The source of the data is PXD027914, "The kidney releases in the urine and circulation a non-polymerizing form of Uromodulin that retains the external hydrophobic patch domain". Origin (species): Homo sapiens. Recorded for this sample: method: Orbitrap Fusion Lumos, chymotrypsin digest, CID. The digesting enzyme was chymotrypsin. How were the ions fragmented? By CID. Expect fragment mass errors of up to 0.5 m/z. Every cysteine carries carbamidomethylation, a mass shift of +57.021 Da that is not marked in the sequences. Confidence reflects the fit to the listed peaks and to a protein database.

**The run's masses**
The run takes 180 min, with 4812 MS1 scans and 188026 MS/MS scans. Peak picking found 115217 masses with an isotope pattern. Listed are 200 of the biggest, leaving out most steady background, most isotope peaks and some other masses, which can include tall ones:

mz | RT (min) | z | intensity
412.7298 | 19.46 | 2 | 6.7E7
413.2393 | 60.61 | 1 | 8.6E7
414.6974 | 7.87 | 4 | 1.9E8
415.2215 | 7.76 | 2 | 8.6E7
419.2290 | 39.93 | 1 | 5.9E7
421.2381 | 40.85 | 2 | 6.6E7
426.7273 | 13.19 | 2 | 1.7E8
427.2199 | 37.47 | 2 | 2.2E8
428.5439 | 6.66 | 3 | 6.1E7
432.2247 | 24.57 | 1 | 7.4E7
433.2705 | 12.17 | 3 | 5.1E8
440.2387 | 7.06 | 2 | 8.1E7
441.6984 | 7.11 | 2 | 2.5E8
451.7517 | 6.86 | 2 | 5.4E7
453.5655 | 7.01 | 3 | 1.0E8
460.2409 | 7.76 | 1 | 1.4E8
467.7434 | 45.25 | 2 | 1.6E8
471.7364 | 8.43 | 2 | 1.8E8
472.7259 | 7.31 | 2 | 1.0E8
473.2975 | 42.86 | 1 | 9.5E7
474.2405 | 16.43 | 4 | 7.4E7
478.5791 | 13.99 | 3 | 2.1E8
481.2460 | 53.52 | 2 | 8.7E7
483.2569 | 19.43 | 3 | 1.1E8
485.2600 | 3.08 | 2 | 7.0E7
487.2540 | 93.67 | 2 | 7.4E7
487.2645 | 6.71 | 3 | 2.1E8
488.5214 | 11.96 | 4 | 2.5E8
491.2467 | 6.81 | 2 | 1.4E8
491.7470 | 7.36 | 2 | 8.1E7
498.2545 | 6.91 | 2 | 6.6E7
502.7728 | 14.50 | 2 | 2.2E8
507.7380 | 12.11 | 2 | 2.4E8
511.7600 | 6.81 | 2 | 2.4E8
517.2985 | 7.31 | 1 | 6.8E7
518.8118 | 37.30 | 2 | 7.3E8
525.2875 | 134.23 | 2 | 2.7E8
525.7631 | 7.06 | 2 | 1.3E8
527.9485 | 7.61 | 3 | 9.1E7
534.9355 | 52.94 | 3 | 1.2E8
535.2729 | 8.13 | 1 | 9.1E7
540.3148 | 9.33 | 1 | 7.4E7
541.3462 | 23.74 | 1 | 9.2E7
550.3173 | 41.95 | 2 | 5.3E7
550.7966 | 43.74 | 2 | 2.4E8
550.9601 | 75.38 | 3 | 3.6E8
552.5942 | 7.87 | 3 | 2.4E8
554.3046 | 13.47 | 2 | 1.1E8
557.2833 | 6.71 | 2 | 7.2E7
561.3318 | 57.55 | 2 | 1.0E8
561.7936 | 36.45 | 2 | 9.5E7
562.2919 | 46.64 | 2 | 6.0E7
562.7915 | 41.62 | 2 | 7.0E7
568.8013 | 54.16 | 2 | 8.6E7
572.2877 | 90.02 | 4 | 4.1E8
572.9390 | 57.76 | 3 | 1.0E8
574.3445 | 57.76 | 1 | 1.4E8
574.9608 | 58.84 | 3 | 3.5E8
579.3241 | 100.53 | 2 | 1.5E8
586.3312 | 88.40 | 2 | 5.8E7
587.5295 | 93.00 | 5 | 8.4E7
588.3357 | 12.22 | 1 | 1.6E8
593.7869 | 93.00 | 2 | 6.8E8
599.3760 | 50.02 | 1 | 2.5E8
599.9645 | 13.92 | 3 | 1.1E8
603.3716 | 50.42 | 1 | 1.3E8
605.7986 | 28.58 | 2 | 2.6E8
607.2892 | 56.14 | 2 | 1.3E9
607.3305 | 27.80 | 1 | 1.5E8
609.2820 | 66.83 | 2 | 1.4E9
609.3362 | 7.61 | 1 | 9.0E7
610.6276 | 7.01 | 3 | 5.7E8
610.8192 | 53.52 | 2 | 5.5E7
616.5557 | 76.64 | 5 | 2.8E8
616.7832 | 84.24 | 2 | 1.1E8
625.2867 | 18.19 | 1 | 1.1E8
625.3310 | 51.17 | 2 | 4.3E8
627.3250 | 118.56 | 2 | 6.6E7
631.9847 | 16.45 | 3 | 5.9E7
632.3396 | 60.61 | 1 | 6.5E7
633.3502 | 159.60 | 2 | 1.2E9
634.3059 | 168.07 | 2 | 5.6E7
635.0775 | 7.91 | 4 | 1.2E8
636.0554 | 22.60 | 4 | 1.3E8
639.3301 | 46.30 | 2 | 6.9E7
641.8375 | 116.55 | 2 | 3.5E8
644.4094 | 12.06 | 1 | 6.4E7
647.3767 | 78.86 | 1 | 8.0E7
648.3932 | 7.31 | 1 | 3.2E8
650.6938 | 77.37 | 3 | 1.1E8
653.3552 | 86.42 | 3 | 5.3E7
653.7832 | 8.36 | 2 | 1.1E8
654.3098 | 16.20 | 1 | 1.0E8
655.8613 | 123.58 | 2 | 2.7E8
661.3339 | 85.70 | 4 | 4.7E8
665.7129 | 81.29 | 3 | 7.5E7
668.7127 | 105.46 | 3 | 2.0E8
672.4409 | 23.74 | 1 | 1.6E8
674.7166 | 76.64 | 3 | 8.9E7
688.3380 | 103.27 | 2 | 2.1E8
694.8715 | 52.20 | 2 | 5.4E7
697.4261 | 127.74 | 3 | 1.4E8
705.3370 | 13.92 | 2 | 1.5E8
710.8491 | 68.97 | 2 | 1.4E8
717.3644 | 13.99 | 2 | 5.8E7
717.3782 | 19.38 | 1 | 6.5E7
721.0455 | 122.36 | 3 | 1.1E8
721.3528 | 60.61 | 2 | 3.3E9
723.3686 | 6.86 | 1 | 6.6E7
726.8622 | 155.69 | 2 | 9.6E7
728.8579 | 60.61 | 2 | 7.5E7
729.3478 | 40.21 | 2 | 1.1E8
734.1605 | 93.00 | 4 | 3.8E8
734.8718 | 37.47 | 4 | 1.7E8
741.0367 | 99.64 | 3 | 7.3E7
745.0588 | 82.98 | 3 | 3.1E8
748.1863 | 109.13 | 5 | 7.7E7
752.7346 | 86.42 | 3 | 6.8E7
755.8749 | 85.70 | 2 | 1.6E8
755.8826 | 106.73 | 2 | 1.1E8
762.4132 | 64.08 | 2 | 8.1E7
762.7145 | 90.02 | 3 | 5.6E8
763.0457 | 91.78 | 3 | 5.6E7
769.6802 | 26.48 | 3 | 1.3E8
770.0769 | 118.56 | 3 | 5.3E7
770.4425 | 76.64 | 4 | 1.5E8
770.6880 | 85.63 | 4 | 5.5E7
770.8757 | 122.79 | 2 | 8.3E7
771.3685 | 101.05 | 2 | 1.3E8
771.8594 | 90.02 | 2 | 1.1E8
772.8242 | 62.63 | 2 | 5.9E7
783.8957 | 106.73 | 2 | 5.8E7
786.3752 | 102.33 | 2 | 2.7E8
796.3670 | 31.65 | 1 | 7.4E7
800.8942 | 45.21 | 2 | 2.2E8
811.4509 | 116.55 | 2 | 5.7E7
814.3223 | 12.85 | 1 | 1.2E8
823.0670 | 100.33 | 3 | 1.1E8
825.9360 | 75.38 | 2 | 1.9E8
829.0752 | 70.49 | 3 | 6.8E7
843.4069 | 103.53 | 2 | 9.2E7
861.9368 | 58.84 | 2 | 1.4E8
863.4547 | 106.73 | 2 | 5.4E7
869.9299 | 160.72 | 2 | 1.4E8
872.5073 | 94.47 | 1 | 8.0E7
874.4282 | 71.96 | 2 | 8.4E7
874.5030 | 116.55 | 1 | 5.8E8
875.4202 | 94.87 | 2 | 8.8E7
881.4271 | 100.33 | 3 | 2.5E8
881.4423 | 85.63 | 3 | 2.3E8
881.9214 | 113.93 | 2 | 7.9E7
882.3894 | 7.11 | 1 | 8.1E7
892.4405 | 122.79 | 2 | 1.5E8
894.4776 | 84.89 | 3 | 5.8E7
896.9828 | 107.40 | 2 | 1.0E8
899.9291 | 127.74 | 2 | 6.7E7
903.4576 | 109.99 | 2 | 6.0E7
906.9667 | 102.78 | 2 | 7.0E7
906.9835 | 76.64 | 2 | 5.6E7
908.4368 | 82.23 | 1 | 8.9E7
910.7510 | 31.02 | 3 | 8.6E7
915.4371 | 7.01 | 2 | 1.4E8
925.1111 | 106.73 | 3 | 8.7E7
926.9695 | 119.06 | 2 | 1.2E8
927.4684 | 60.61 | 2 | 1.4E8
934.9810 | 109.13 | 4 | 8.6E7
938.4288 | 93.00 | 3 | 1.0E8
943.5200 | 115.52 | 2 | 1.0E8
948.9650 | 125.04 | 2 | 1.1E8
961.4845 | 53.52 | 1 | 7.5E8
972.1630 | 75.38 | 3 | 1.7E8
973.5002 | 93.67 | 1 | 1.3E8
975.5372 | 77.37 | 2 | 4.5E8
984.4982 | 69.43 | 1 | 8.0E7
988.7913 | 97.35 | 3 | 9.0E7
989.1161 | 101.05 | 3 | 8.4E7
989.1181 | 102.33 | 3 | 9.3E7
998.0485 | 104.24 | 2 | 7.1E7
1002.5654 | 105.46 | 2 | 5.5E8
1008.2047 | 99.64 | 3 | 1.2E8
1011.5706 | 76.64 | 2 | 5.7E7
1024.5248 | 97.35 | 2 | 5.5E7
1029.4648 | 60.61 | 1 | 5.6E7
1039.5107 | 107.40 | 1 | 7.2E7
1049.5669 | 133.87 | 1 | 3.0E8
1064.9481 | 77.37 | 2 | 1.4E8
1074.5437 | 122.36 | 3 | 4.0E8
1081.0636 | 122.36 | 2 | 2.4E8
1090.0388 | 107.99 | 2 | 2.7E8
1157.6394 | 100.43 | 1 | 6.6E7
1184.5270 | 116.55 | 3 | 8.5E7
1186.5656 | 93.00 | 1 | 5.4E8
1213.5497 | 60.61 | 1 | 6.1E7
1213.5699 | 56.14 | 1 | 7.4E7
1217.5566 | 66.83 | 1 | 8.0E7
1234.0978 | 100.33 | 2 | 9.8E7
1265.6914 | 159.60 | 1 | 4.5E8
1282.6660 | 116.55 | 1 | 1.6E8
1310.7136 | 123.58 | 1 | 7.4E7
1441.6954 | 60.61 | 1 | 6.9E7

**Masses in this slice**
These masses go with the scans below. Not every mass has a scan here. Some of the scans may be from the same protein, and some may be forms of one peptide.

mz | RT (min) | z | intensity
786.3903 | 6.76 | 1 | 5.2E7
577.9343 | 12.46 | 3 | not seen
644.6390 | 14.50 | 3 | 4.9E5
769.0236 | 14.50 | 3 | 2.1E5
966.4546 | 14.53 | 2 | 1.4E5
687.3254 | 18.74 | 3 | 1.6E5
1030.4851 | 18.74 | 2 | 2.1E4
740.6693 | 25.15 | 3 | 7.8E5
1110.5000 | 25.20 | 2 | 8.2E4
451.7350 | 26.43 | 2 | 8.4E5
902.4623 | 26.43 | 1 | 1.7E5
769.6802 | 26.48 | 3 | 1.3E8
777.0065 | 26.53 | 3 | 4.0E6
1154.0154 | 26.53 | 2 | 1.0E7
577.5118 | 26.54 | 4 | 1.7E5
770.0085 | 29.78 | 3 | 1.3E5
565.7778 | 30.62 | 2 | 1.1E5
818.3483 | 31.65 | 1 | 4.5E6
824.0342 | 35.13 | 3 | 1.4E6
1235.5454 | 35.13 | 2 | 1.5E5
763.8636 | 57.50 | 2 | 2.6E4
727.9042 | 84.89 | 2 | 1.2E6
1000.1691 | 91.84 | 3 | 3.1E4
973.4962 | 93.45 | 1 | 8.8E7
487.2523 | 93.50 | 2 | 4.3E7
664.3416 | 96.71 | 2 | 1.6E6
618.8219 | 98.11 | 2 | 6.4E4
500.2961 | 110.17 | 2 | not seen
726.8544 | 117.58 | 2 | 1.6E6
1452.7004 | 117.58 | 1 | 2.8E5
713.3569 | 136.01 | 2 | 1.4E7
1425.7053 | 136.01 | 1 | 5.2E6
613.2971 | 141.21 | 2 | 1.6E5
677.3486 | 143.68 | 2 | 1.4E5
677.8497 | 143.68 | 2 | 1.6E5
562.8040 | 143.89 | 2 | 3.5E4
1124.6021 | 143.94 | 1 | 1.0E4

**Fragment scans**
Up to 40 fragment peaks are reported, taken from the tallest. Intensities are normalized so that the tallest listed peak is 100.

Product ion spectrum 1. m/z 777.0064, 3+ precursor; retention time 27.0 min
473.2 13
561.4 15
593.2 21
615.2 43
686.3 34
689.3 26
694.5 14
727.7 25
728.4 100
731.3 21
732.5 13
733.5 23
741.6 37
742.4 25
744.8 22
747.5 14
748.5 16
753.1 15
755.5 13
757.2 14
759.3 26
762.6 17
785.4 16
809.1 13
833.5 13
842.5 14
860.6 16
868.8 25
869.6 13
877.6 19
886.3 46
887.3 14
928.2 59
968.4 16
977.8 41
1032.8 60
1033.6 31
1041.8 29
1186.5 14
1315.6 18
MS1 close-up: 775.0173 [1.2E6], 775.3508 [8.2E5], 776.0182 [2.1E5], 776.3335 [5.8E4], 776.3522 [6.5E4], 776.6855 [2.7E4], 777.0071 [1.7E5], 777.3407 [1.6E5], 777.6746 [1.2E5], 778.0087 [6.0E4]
Rank 1: no reliable match

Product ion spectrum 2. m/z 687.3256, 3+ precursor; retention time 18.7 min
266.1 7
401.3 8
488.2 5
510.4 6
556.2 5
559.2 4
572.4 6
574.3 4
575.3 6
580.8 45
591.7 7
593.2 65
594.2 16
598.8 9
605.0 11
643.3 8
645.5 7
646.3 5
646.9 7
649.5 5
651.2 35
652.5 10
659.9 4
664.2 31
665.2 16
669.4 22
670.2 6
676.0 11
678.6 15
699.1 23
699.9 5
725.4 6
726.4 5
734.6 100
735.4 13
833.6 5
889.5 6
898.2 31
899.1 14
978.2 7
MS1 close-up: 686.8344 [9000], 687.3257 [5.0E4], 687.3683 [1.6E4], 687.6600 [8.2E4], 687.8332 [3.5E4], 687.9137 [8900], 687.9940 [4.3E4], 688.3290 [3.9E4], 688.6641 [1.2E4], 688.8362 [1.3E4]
Rank 1: QVTHEGSTVEKTVAPTECS, 0.90
Protein: Immunoglobulin lambda-1 light chain (P0DOX8) (or a close relative)
Assignments: y2 at 266.1, y5-H2O at 575.3, y5 at 593.2, y5 isotope at 594.2, b11++ at 598.8, b12++ at 649.5, y6 at 664.2, y6 isotope at 665.2, b13++ at 699.1, b14++ at 734.6, b16++ at 833.6, b17++ at 898.2, b18++ at 978.2

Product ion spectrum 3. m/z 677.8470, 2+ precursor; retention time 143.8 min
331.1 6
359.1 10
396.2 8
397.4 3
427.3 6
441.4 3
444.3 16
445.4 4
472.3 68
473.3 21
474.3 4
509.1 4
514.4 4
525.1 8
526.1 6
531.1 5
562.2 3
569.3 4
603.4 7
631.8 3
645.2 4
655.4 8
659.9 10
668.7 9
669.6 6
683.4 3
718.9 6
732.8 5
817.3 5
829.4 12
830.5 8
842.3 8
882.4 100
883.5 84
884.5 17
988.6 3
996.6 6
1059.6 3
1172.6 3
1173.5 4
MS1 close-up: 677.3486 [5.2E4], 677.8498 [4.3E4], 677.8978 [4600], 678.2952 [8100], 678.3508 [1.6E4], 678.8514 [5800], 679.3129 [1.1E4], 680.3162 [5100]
Rank 1: MGGIIPIFGTANY at M+1, 0.70; else MGGIIPIFGTAN[+0.9840]Y, 0.15; else other, 0.15
Protein: Immunoglobulin heavy variable 1-69D (IGHV1-69D, A0A0B4J2H0) (or a close relative)
Assignments for the leading candidate: a4 at 331.1, b4 at 359.1, a5 at 444.3, b5 at 472.3, b5 isotope at 473.3, y5 at 525.1, b6 at 569.3, b8 at 829.4, b8 isotope at 830.5, y8 at 882.4, b12 at 1172.6

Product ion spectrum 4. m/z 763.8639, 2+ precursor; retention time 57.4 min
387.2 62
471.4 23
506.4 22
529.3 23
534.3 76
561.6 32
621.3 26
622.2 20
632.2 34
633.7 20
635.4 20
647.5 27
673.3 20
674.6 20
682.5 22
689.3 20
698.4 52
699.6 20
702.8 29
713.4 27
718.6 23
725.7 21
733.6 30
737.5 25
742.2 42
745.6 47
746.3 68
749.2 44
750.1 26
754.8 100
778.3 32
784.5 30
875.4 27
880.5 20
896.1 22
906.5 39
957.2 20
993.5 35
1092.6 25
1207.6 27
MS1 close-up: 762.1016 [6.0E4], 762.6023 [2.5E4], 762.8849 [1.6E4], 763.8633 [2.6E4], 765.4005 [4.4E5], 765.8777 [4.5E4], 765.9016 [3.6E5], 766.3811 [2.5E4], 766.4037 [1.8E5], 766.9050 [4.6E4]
Rank 1: KTGCSLMGASVDSTL, 0.99
Protein: Angiotensinogen (AGT, P01019)
Assignments: y5 or b5 at 534.3, y6 at 621.3, b14++ at 698.4, y8 at 749.2, y8 isotope at 750.1, precursor-H2O++ at 754.8, b7 at 778.3, y9 at 880.5, b9 at 906.5, y10 at 993.5, b11 at 1092.6, b12 at 1207.6

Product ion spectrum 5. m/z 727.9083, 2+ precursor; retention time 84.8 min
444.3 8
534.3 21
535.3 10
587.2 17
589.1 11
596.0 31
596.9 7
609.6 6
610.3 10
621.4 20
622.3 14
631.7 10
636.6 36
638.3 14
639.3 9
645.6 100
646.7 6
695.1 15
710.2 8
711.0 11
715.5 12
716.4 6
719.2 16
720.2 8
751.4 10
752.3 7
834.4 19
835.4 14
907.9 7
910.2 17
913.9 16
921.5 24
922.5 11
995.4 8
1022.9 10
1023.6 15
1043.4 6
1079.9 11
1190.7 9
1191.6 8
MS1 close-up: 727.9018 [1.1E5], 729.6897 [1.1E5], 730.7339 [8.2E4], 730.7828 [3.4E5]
Rank 1: GVVHGATVLSPTAVF, 0.90
Protein: Angiotensinogen (AGT, P01019)
Assignments: y5 at 534.3, y5 isotope at 535.3, b13++ at 596.0, y6 at 621.4, b14-H2O++ at 636.6, b14++ at 645.6, precursor-H2O++ at 719.2, b9 at 834.4, b10 at 921.5, b10 isotope at 922.5, b13 at 1190.7, b13 isotope at 1191.6

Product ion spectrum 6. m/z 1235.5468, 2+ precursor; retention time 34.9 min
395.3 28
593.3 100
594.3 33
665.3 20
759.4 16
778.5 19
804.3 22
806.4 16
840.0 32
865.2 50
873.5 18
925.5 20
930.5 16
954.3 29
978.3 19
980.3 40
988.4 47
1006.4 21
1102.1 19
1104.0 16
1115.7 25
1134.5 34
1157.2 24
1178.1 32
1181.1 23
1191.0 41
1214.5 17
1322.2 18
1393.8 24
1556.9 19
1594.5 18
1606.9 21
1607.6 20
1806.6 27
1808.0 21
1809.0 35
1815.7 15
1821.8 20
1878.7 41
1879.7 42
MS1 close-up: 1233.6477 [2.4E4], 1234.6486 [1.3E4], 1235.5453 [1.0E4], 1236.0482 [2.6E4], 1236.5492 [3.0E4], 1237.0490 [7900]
Rank 1: no confident match

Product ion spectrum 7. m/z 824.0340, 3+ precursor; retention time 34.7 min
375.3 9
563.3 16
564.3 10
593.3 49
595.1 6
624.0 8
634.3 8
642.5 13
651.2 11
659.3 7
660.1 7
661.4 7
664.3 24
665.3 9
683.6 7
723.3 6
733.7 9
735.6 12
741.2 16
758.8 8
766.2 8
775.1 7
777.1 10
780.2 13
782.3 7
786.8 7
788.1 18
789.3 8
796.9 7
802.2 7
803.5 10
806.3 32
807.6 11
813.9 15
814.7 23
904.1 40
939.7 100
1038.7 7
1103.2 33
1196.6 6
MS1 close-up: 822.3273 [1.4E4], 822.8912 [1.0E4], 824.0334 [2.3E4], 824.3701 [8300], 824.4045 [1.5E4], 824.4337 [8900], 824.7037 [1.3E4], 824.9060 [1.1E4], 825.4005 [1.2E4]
Compared with scan 2, this peptide measures about 410.13 Da heavier. Shared peaks include scan 2's y5 and y6. Shifted by that mass, divided by the ion's charge: scan 2's b13++ to 904.1 (b16++ here), b14++ to 939.7 (b17++ here), b16++ to 1038.7 (b19++ here), b17++ to 1103.2 (b20++ here).
Rank 1: YSCQVTHEGSTVEKTVAPTECS, 0.90
Protein: Immunoglobulin lambda-1 light chain (P0DOX8) (or a close relative)
Assignments: y5 at 593.3, y12++ at 661.4, y6 at 664.3, y6 isotope at 665.3, y14++ at 733.7, b16++ at 904.1, b17++ at 939.7, b19++ at 1038.7, b20++ at 1103.2

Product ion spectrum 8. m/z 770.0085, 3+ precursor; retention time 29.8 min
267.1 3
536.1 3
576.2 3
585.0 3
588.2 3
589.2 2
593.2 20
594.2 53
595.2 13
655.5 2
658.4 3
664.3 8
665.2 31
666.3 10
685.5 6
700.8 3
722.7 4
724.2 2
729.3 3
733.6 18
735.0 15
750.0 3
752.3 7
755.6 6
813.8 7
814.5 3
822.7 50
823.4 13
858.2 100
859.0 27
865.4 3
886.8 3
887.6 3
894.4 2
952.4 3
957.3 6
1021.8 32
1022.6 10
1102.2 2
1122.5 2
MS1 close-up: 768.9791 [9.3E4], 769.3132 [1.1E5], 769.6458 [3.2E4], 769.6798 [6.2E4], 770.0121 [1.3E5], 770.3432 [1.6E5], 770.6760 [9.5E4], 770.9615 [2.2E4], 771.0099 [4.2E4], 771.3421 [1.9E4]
Rank 1: no confident match

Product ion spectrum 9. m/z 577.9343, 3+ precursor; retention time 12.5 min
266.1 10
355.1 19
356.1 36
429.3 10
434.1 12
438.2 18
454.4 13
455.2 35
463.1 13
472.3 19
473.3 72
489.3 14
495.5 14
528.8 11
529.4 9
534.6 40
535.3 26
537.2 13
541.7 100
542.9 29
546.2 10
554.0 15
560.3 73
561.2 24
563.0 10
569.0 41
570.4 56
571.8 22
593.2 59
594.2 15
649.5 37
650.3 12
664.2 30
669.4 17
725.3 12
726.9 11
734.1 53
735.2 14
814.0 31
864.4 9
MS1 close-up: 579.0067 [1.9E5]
Compared with scan 2, this peptide measures about 328.17 Da lighter. Shared peaks include that scan's y2, y5 and y6. Shifted by that mass, divided by the ion's charge: that scan's b13++ to 534.6 (b10++ here), b14++ to 570.4 (b11++ here), b16++ to 669.4 (b13++ here), b17++ to 734.1 (b14++ here), b18++ to 814.0 (b15++ here).
Rank 1: HEGSTVEKTVAPTECS, 0.90
Protein: Immunoglobulin lambda-1 light chain (P0DOX8) (or a close relative)
Assignments: y2 at 266.1, b10++ at 534.6, b11++ at 570.4, y5 at 593.2, y5 isotope at 594.2, y6 at 664.2, b13++ at 669.4, b14++ at 734.1, b15++ at 814.0, y8 at 864.4

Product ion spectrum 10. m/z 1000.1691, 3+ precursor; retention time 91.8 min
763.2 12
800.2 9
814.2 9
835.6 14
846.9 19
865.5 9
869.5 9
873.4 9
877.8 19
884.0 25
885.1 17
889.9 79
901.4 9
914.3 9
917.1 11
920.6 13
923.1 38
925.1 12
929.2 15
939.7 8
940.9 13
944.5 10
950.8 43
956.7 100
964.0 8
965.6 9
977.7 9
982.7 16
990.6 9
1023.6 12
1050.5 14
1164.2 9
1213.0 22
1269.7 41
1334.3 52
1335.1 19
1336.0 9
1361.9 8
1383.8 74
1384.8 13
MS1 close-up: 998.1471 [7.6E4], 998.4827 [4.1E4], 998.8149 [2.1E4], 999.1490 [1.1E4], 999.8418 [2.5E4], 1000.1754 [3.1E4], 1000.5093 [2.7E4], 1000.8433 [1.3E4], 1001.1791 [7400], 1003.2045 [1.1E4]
Rank 1: ELEADEREPTESTQ[+0.9840]QLNKPEVLEVTL, 0.60; else ELEADEREPTESTQQLN[+0.9840]KPEVLEVTL, 0.10; else ELEADEREPTESTQQ[+0.9840]LNKPEVLEVTL, 0.05; else other, 0.25
Protein: Angiotensinogen (AGT, P01019), if the peptide is right
Assignments for the leading candidate: b23+++ at 889.9, b16-H2O++ at 920.6, b24+++ at 923.1, a8 at 944.5, b25+++ or y17-H2O++ at 956.7, y17++ at 965.6, b17-H2O++ at 977.7, b18++ at 1050.5, b22++ at 1269.7, b23++ at 1334.3, b24++ at 1383.8

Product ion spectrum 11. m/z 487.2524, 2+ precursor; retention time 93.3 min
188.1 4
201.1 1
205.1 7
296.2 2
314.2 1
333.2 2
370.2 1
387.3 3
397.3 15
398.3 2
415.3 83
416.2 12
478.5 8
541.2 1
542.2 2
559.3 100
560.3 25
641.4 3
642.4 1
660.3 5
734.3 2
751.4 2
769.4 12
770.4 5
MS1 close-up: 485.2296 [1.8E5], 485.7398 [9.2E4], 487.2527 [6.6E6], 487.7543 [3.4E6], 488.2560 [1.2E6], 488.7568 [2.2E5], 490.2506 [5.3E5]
Rank 1: LSLTPEQW, 0.99
Protein: Immunoglobulin lambda-1 light chain (P0DOX8) (or a close relative)
Assignments: y1-NH3 at 188.1, b2 at 201.1, y1 at 205.1, b3-H2O at 296.2, b3 at 314.2, y2 at 333.2, a4 at 387.3, b4-H2O at 397.3, b4 at 415.3, b4 isotope at 416.2, precursor-H2O++ at 478.5, y4 at 559.3, y4 isotope at 560.3, b6 at 641.4, y5 at 660.3, b7-H2O at 751.4, b7 at 769.4, b7 isotope at 770.4

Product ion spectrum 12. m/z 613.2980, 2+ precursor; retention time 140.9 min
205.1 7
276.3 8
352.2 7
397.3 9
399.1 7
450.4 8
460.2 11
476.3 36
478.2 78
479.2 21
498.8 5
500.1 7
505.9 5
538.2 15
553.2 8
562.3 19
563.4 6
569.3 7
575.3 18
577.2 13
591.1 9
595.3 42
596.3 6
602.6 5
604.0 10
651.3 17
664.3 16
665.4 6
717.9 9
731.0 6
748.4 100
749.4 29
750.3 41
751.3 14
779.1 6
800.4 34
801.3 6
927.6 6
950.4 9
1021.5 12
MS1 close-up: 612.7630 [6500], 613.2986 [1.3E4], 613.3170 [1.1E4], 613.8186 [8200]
Rank 1: DFYPGAVTVAW, 0.99
Protein: Immunoglobulin lambda-1 light chain (P0DOX8) (or a close relative)
Assignments: y1 at 205.1, y2 at 276.3, y4 at 476.3, b5-H2O at 562.3, b5-H2O isotope at 563.4, y5 at 575.3, b6 at 651.3, b7 at 750.3, b7 isotope at 751.3, y8 at 800.4, y8 isotope at 801.3, b9 at 950.4, b10 at 1021.5

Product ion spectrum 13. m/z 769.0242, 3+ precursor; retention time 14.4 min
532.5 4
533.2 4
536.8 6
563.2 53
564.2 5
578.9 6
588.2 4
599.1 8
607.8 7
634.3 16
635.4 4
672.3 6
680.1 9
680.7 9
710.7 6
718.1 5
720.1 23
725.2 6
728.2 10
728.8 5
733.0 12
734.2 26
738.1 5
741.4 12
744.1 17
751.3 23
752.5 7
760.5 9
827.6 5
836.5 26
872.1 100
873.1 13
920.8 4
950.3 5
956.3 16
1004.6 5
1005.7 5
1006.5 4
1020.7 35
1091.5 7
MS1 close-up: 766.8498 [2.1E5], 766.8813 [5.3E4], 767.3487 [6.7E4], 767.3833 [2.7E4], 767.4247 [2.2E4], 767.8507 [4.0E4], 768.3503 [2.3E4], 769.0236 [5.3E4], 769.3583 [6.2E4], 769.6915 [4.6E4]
Rank 1: SCRVTHEGSTVEKTVAPAECS, 0.99
Protein: Immunoglobulin lambda constant 7 (IGLC7, A0M8Q6)
Assignments: y5 at 563.2, y5 isotope at 564.2, b11++ at 607.8, y6 at 634.3, y6 isotope at 635.4, b12++ at 672.3, b20+++ or y20-H2O+++ at 734.2, b6 at 741.4, b15++ at 836.5, b16++ at 872.1, b18++ at 956.3, b19++ at 1020.7, y10 at 1091.5

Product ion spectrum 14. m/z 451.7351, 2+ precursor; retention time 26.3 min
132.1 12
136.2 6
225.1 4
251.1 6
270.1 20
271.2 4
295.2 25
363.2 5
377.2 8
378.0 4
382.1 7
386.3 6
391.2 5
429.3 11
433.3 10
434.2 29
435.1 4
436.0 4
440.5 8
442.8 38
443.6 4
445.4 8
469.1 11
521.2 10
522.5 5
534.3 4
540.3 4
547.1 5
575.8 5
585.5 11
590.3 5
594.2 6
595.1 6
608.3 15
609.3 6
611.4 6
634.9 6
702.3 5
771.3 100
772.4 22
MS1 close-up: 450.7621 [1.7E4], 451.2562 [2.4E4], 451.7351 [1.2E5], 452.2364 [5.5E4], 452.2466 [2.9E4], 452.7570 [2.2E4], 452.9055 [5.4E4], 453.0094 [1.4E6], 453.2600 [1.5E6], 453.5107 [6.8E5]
Rank 1: KYAASSYL, 0.99
Protein: Immunoglobulin lambda-1 light chain (P0DOX8) (or a close relative)
Assignments: y1 at 132.1, Y immonium at 136.2, y2 at 295.2, b3 at 363.2, y3 at 382.1, b4 at 434.2, b4 isotope at 435.1, precursor-H2O++ at 442.8, y4 at 469.1, b5 at 521.2, y5 at 540.3, b6-H2O at 590.3, b6 at 608.3, b6 isotope at 609.3, y6 at 611.4, b7 at 771.3, b7 isotope at 772.4

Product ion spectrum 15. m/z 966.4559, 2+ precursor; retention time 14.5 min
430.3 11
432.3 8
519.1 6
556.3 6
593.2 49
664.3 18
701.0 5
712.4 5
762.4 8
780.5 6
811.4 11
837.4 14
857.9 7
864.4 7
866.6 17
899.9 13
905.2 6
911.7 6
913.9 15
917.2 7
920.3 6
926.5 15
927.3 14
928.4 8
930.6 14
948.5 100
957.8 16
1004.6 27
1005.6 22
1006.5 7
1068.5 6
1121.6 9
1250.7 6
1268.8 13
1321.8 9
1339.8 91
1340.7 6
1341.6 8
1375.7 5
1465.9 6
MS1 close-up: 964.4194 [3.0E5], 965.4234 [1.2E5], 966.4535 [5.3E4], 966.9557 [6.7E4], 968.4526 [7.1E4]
Compared with scan 2, this peptide measures about 128.06 Da lighter. Recurring here: scan 2's y5 and y6. Moved by the same mass, divided by the ion's charge: scan 2's b18++ to 913.9 (b17++ here).
Rank 1: VTHEGSTVEKTVAPTECS, 0.99
Protein: Immunoglobulin lambda-1 light chain (P0DOX8) (or a close relative)
Assignments: y5 at 593.2, y6 at 664.3, b7 at 712.4, b8 at 811.4, y8 at 864.4, y16++ at 866.6, b17++ at 913.9, y17++ at 917.2, precursor-H2O++ at 957.8, b10 at 1068.5, y10 at 1121.6, b12-H2O at 1250.7, b12 at 1268.8, y12 or b13-H2O at 1321.8, b13 at 1339.8, b13 isotope at 1340.7, y14 at 1465.9

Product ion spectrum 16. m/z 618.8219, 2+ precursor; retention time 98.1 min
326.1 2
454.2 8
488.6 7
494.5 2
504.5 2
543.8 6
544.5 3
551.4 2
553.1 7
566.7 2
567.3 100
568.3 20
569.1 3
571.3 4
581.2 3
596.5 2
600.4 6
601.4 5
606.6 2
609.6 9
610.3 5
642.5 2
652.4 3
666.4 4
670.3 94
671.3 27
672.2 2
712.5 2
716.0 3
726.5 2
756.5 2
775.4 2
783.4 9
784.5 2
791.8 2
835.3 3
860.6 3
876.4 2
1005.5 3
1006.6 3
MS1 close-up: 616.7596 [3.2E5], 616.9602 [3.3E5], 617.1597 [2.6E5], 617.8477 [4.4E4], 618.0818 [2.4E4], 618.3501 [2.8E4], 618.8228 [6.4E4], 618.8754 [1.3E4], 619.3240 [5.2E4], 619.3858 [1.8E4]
Rank 1: TMPQLVLQGSY, 0.90
Protein: Angiotensinogen (AGT, P01019)
Assignments: y3 at 326.1, y4 at 454.2, y5 at 567.3, y5 isotope at 568.3, b5 at 571.3, precursor-H2O++ at 609.6, b6-H2O at 652.4, y6 at 666.4, b6 at 670.3, b6 isotope at 671.3, b7 at 783.4, b7 isotope at 784.5

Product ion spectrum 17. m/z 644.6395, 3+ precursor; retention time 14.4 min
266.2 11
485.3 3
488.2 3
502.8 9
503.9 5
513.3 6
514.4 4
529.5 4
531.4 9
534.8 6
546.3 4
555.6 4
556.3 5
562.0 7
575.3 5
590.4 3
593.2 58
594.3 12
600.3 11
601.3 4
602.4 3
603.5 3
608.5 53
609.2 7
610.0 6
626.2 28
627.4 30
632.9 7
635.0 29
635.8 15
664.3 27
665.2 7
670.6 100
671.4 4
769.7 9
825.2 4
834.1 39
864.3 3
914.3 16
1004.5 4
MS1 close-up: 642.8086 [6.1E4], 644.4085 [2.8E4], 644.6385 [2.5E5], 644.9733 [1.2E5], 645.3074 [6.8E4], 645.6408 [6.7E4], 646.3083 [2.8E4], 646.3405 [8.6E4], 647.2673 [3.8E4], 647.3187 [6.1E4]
Same neutral mass as scan 15, in a different charge state and at about the same time. Shared peaks include that scan's b17++, y5, y6 and y8.
Rank 1: VTHEGSTVEKTVAPTECS, 0.90
Protein: Immunoglobulin lambda-1 light chain (P0DOX8) (or a close relative)
Assignments: y2 at 266.2, b10++ at 534.8, y5-H2O at 575.3, y5 at 593.2, y5 isotope at 594.3, b12++ at 635.0, y6 at 664.3, y6 isotope at 665.2, b13++ at 670.6, b15++ at 769.7, b16++ at 834.1, y8 at 864.3, b17++ at 914.3

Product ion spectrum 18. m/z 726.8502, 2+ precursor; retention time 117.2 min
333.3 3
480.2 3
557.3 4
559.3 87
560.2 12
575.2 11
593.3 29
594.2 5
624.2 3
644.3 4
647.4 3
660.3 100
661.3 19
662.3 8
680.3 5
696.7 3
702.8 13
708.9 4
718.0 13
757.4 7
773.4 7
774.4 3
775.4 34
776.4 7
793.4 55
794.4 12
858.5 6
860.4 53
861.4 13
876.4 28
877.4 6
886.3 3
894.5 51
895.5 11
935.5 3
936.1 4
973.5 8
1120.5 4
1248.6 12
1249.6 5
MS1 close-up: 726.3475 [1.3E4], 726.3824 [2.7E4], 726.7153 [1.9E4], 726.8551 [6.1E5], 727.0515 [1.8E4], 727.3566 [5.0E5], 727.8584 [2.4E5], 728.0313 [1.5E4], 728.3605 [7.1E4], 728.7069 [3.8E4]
Compared with scan 11, the neutral mass is about 479.20 Da heavier. Recurring here: scan 11's y2, y4 and y5. Shifted by that mass: scan 11's b2 to 680.3 (b7 here), b3 to 793.4 (b8 here), b4 to 894.5 (b9 here), b6 to 1120.5 (b11 here), b7 to 1248.6 (b12 here).
Rank 1: AASSYLSLTPEQW, 0.90
Protein: Immunoglobulin lambda-1 light chain (P0DOX8) (or a close relative)
Assignments: y2 at 333.3, b5 at 480.2, y4 at 559.3, y4 isotope at 560.2, b6-H2O at 575.2, b6 at 593.3, b6 isotope at 594.2, y5 at 660.3, y5 isotope at 661.3, b7 at 680.3, precursor-H2O++ at 718.0, y6 at 773.4, y6 isotope at 774.4, b8-H2O at 775.4, b8-H2O isotope at 776.4, b8 at 793.4, b8 isotope at 794.4, y7 at 860.4, y7 isotope at 861.4, b9-H2O at 876.4, b9 at 894.5, b9 isotope at 895.5, b11 at 1120.5, b12 at 1248.6, b12 isotope at 1249.6

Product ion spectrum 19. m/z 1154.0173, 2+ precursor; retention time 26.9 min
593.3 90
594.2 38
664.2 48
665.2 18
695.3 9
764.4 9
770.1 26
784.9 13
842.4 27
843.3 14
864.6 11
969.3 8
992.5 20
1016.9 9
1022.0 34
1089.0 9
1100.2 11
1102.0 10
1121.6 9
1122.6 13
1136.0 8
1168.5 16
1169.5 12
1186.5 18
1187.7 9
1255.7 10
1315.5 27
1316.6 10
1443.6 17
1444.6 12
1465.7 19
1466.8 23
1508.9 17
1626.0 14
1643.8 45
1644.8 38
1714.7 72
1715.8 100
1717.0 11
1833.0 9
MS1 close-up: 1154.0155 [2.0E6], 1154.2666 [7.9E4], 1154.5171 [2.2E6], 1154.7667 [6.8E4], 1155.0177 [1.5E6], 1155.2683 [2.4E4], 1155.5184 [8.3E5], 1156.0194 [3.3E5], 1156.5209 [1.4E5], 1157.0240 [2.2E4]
Compared with scan 15, this peptide measures about 375.12 Da heavier. The peaks in common include that scan's y5, y6, y10 and y14. Moved by the same mass: that scan's b8 to 1186.5 (b11 here), b10 to 1443.6 (b13 here), b12 to 1643.8 (b15 here), b13 to 1714.7 (b16 here).
Rank 1: SCQVTHEGSTVEKTVAPTECS, 0.90
Protein: Immunoglobulin lambda-1 light chain (P0DOX8) (or a close relative)
Assignments: y5 at 593.3, y5 isotope at 594.2, y6 at 664.2, y6 isotope at 665.2, b6-H2O at 695.3, b7 at 842.4, b7 isotope at 843.3, b9-NH3 at 969.3, y9 at 992.5, b19++ or y19-H2O++ at 1022.0, y10 at 1121.6, b11-H2O at 1168.5, b11-H2O isotope at 1169.5, b11 at 1186.5, b12 at 1315.5, b12 isotope at 1316.6, b13 at 1443.6, b13 isotope at 1444.6, y14 at 1465.7, b15 at 1643.8, b15 isotope at 1644.8, b16 at 1714.7, y17 at 1833.0

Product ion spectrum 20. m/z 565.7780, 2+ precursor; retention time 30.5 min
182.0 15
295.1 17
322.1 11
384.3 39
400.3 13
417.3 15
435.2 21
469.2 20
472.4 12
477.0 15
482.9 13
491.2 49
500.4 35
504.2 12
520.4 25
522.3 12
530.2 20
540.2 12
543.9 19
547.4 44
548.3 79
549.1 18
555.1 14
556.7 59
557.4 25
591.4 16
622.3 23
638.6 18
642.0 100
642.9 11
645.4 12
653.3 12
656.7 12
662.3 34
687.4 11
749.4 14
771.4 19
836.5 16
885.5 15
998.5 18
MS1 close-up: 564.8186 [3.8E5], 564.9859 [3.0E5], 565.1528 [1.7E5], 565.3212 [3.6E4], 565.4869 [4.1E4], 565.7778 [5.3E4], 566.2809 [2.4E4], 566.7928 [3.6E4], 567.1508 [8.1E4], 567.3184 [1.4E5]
Relative to scan 14, the neutral mass is about 228.09 Da heavier. Shared peaks include scan 14's y2, y4 and y5. Shifted by that mass: scan 14's b3 to 591.4 (b5 here), b4 to 662.3 (b6 here), b5 to 749.4 (b7 here), b6 to 836.5 (b8 here).
Rank 1: NNKYAASSYL, 0.99
Protein: Immunoglobulin lambda-1 light chain (P0DOX8) (or a close relative)
Assignments: y2 at 295.1, y4 at 469.2, b9++ at 500.4, b4 at 520.4, y5-H2O at 522.3, y5 at 540.2, precursor-H2O++ at 556.7, b5 at 591.4, b6-NH3 at 645.4, b6 at 662.3, b7 at 749.4, b8 at 836.5, y8-NH3 at 885.5, y9-H2O at 998.5

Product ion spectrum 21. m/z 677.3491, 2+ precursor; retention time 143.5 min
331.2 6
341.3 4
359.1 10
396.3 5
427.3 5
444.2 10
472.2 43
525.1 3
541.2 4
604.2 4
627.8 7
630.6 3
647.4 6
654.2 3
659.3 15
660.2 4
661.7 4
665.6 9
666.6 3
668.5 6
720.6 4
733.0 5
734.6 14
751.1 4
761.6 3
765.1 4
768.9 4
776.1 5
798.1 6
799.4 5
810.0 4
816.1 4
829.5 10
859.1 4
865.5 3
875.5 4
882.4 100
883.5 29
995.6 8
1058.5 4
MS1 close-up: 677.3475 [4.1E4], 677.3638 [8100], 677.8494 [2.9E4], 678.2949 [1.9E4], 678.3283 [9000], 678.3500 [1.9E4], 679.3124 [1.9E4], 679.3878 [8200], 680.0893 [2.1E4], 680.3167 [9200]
Rank 1: MGGIIPIFGTANY, 0.90
Protein: Immunoglobulin heavy variable 1-69D (IGHV1-69D, A0A0B4J2H0) (or a close relative)
Assignments: a4 at 331.2, b4-H2O at 341.3, b4 at 359.1, a5 at 444.2, b5 at 472.2, y5 at 525.1, y6-H2O at 654.2, b8 at 829.5, y8 at 882.4, y8 isotope at 883.5, y9 at 995.6, b11 at 1058.5

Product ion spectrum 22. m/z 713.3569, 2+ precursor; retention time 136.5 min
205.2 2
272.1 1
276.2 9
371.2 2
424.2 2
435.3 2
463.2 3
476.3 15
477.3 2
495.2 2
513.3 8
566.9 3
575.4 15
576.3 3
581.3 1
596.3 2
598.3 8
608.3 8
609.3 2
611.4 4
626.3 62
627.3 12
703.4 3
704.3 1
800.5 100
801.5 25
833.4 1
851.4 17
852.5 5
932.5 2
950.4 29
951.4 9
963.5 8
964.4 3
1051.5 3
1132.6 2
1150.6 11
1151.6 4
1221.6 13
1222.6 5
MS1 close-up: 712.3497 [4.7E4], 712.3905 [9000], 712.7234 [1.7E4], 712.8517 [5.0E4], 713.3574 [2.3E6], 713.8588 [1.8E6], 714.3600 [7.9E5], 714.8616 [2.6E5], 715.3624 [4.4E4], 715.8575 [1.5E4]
Relative to scan 12, the neutral mass is about 200.12 Da heavier. Recurring here: that scan's y1, y2, y4, y5 and y8. Moved by the same mass: scan 12's b6 to 851.4 (b8 here), b7 to 950.4 (b9 here), b9 to 1150.6 (b11 here), b10 to 1221.6 (b12 here).
Rank 1: ISDFYPGAVTVAW, 0.99
Protein: Immunoglobulin lambda-1 light chain (P0DOX8) (or a close relative)
Assignments: y1 at 205.2, y2 at 276.2, b4 at 463.2, y4 at 476.3, y4 isotope at 477.3, y5 at 575.4, y5 isotope at 576.3, a5 at 598.3, b5-H2O at 608.3, b5 at 626.3, b5 isotope at 627.3, y7 at 703.4, y7 isotope at 704.3, y8 at 800.5, y8 isotope at 801.5, b8-H2O at 833.4, b8 at 851.4, b8 isotope at 852.5, b9-H2O at 932.5, b9 at 950.4, b9 isotope at 951.4, y9 at 963.5, y9 isotope at 964.4, b10 at 1051.5, b11-H2O at 1132.6, b11 at 1150.6, b11 isotope at 1151.6, b12 at 1221.6, b12 isotope at 1222.6

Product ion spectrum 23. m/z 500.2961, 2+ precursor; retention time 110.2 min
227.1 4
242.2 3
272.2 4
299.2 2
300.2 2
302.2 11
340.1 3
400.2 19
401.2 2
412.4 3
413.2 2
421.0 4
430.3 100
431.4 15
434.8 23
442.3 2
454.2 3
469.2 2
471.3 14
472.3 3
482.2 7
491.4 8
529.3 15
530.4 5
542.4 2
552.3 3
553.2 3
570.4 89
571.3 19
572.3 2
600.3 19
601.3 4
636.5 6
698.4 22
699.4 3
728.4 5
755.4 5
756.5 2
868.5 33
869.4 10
Rank 1: SALQAVQGLL, 0.99
Protein: Angiotensinogen (AGT, P01019)
Assignments: y2-H2O at 227.1, b3 at 272.2, y3 at 302.2, b4 at 400.2, b4 isotope at 401.2, y4 at 430.3, y4 isotope at 431.4, b5-NH3 at 454.2, b5 at 471.3, b5 isotope at 472.3, precursor-H2O++ at 491.4, y5 at 529.3, y5 isotope at 530.4, b6-H2O at 552.3, b6-NH3 at 553.2, b6 at 570.4, b6 isotope at 571.3, y6 at 600.3, y6 isotope at 601.3, b7 at 698.4, b7 isotope at 699.4, y7 at 728.4, b8 at 755.4, b8 isotope at 756.5, b9 at 868.5, b9 isotope at 869.4

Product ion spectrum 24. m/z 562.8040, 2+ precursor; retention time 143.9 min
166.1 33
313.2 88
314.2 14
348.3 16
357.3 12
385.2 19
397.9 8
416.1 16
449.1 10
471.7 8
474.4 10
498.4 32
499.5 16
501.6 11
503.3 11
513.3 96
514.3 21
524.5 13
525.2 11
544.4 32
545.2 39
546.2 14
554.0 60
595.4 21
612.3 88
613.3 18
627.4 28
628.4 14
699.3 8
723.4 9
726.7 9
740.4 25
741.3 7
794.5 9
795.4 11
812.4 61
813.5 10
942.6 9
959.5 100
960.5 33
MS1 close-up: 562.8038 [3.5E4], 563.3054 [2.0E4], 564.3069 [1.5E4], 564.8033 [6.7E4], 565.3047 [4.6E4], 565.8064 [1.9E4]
Rank 1: VGEVLNSIFF, 0.99
Protein: Angiotensinogen (AGT, P01019)
Assignments: y1 at 166.1, y2 at 313.2, a4 at 357.3, b4 at 385.2, b5 at 498.4, y4 at 513.3, y4 isotope at 514.3, precursor-H2O++ at 554.0, b6-NH3 at 595.4, b6 at 612.3, b6 isotope at 613.3, y5 at 627.4, y5 isotope at 628.4, b7 at 699.3, y6-NH3 at 723.4, y6 at 740.4, y6 isotope at 741.3, b8-H2O at 794.5, b8-NH3 at 795.4, b8 at 812.4, b8 isotope at 813.5, b9-NH3 at 942.6, b9 at 959.5, b9 isotope at 960.5

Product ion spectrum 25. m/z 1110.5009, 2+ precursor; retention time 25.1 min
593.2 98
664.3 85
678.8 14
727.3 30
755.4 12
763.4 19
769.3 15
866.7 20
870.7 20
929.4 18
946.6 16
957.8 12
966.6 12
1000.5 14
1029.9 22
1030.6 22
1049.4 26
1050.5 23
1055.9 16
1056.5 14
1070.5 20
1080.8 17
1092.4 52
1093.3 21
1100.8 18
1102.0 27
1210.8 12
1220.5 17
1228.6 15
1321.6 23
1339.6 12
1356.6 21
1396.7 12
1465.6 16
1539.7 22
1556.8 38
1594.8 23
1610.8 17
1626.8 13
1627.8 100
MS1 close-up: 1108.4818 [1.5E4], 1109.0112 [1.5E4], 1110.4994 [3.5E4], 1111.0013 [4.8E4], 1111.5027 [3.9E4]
Against scan 19, this peptide measures about 87.03 Da lighter. The peaks in common include that scan's y5, y6 and y14. Moved by the same mass: scan 19's b7 to 755.4 (b6 here), b12 to 1228.6 (b11 here), b13 to 1356.6 (b12 here), b15 to 1556.8 (b14 here), b16 to 1627.8 (b15 here).
Rank 1: CQVTHEGSTVEKTVAPTECS, 0.99
Protein: Immunoglobulin lambda-1 light chain (P0DOX8) (or a close relative)
Assignments: y5 at 593.2, y6 at 664.3, b12++ at 678.8, b6 at 755.4, y7 at 763.4, y16++ at 866.7, y18++ at 966.6, b9 at 1000.5, y19++ at 1030.6, y11 at 1220.5, b11 at 1228.6, y12 at 1321.6, b12-NH3 at 1339.6, b12 at 1356.6, y14 at 1465.6, b14-NH3 at 1539.7, b14 at 1556.8, y15 at 1594.8, b15-NH3 at 1610.8, b15 at 1627.8

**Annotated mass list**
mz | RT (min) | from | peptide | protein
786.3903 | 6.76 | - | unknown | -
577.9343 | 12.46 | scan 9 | HEGSTVEKTVAPTECS | Immunoglobulin lambda-1 light chain (P0DOX8) (or a close relative)
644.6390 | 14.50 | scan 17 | VTHEGSTVEKTVAPTECS | Immunoglobulin lambda-1 light chain (P0DOX8) (or a close relative)
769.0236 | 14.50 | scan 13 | SCRVTHEGSTVEKTVAPAECS | IGLC7
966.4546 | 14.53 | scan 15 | VTHEGSTVEKTVAPTECS | Immunoglobulin lambda-1 light chain (P0DOX8) (or a close relative)
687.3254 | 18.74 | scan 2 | QVTHEGSTVEKTVAPTECS | Immunoglobulin lambda-1 light chain (P0DOX8) (or a close relative)
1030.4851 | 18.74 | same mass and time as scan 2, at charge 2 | QVTHEGSTVEKTVAPTECS | Immunoglobulin lambda-1 light chain (P0DOX8) (or a close relative)
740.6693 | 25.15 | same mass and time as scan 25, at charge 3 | CQVTHEGSTVEKTVAPTECS | Immunoglobulin lambda-1 light chain (P0DOX8) (or a close relative)
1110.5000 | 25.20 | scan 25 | CQVTHEGSTVEKTVAPTECS | Immunoglobulin lambda-1 light chain (P0DOX8) (or a close relative)
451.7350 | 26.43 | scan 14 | KYAASSYL | Immunoglobulin lambda-1 light chain (P0DOX8) (or a close relative)
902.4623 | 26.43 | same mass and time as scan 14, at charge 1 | KYAASSYL | Immunoglobulin lambda-1 light chain (P0DOX8) (or a close relative)
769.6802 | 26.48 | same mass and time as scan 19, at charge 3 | SCQVTHEGSTVEKTVAPTECS | Immunoglobulin lambda-1 light chain (P0DOX8) (or a close relative)
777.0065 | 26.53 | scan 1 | unknown | -
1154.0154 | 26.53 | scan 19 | SCQVTHEGSTVEKTVAPTECS | Immunoglobulin lambda-1 light chain (P0DOX8) (or a close relative)
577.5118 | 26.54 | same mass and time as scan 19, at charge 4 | SCQVTHEGSTVEKTVAPTECS | Immunoglobulin lambda-1 light chain (P0DOX8) (or a close relative)
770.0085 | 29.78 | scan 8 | unknown | -
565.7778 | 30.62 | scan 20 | NNKYAASSYL | Immunoglobulin lambda-1 light chain (P0DOX8) (or a close relative)
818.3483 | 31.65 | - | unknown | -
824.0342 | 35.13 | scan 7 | YSCQVTHEGSTVEKTVAPTECS | Immunoglobulin lambda-1 light chain (P0DOX8) (or a close relative)
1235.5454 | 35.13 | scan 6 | unknown | -
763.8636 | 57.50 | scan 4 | KTGCSLMGASVDSTL | AGT
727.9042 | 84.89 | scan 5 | GVVHGATVLSPTAVF | AGT
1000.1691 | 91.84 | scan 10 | ELEADEREPTESTQ[+0.9840]QLNKPEVLEVTL (uncertain) | AGT, if the peptide is right
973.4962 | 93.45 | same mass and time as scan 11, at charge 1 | LSLTPEQW | Immunoglobulin lambda-1 light chain (P0DOX8) (or a close relative)
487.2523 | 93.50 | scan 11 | LSLTPEQW | Immunoglobulin lambda-1 light chain (P0DOX8) (or a close relative)
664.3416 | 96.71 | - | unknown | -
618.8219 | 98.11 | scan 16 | TMPQLVLQGSY | AGT
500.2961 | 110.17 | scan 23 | SALQAVQGLL | AGT
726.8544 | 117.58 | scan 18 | AASSYLSLTPEQW | Immunoglobulin lambda-1 light chain (P0DOX8) (or a close relative)
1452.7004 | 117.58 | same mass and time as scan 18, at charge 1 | AASSYLSLTPEQW | Immunoglobulin lambda-1 light chain (P0DOX8) (or a close relative)
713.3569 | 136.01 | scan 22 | ISDFYPGAVTVAW | Immunoglobulin lambda-1 light chain (P0DOX8) (or a close relative)
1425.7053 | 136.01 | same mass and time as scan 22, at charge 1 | ISDFYPGAVTVAW | Immunoglobulin lambda-1 light chain (P0DOX8) (or a close relative)
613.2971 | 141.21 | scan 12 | DFYPGAVTVAW | Immunoglobulin lambda-1 light chain (P0DOX8) (or a close relative)
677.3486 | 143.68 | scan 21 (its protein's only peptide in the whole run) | MGGIIPIFGTANY | IGHV1-69D (or a close relative) (rests on one peptide)
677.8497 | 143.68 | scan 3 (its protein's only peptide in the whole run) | MGGIIPIFGTANY at M+1 (uncertain) | IGHV1-69D (or a close relative) (rests on one peptide)
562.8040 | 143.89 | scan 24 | VGEVLNSIFF | AGT
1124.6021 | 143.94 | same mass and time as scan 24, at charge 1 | VGEVLNSIFF | AGT

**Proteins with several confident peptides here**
- Scans 2, 7, 9, 11, 12, 14, 15, 17, 18, 19, 20, 22 and 25: 12 peptides of Immunoglobulin lambda-1 light chain (P0DOX8). These scans cover residues 140-152, 173-189 and 195-216 of its 216 residues. Each could also come from a close relative.
- Scans 4, 5, 16, 23 and 24: 5 peptides of Angiotensinogen (AGT, P01019). These scans cover residues 117-131, 173-182, 253-267, 371-381 and 412-421 of its 476 residues. Scan 10 may belong here too.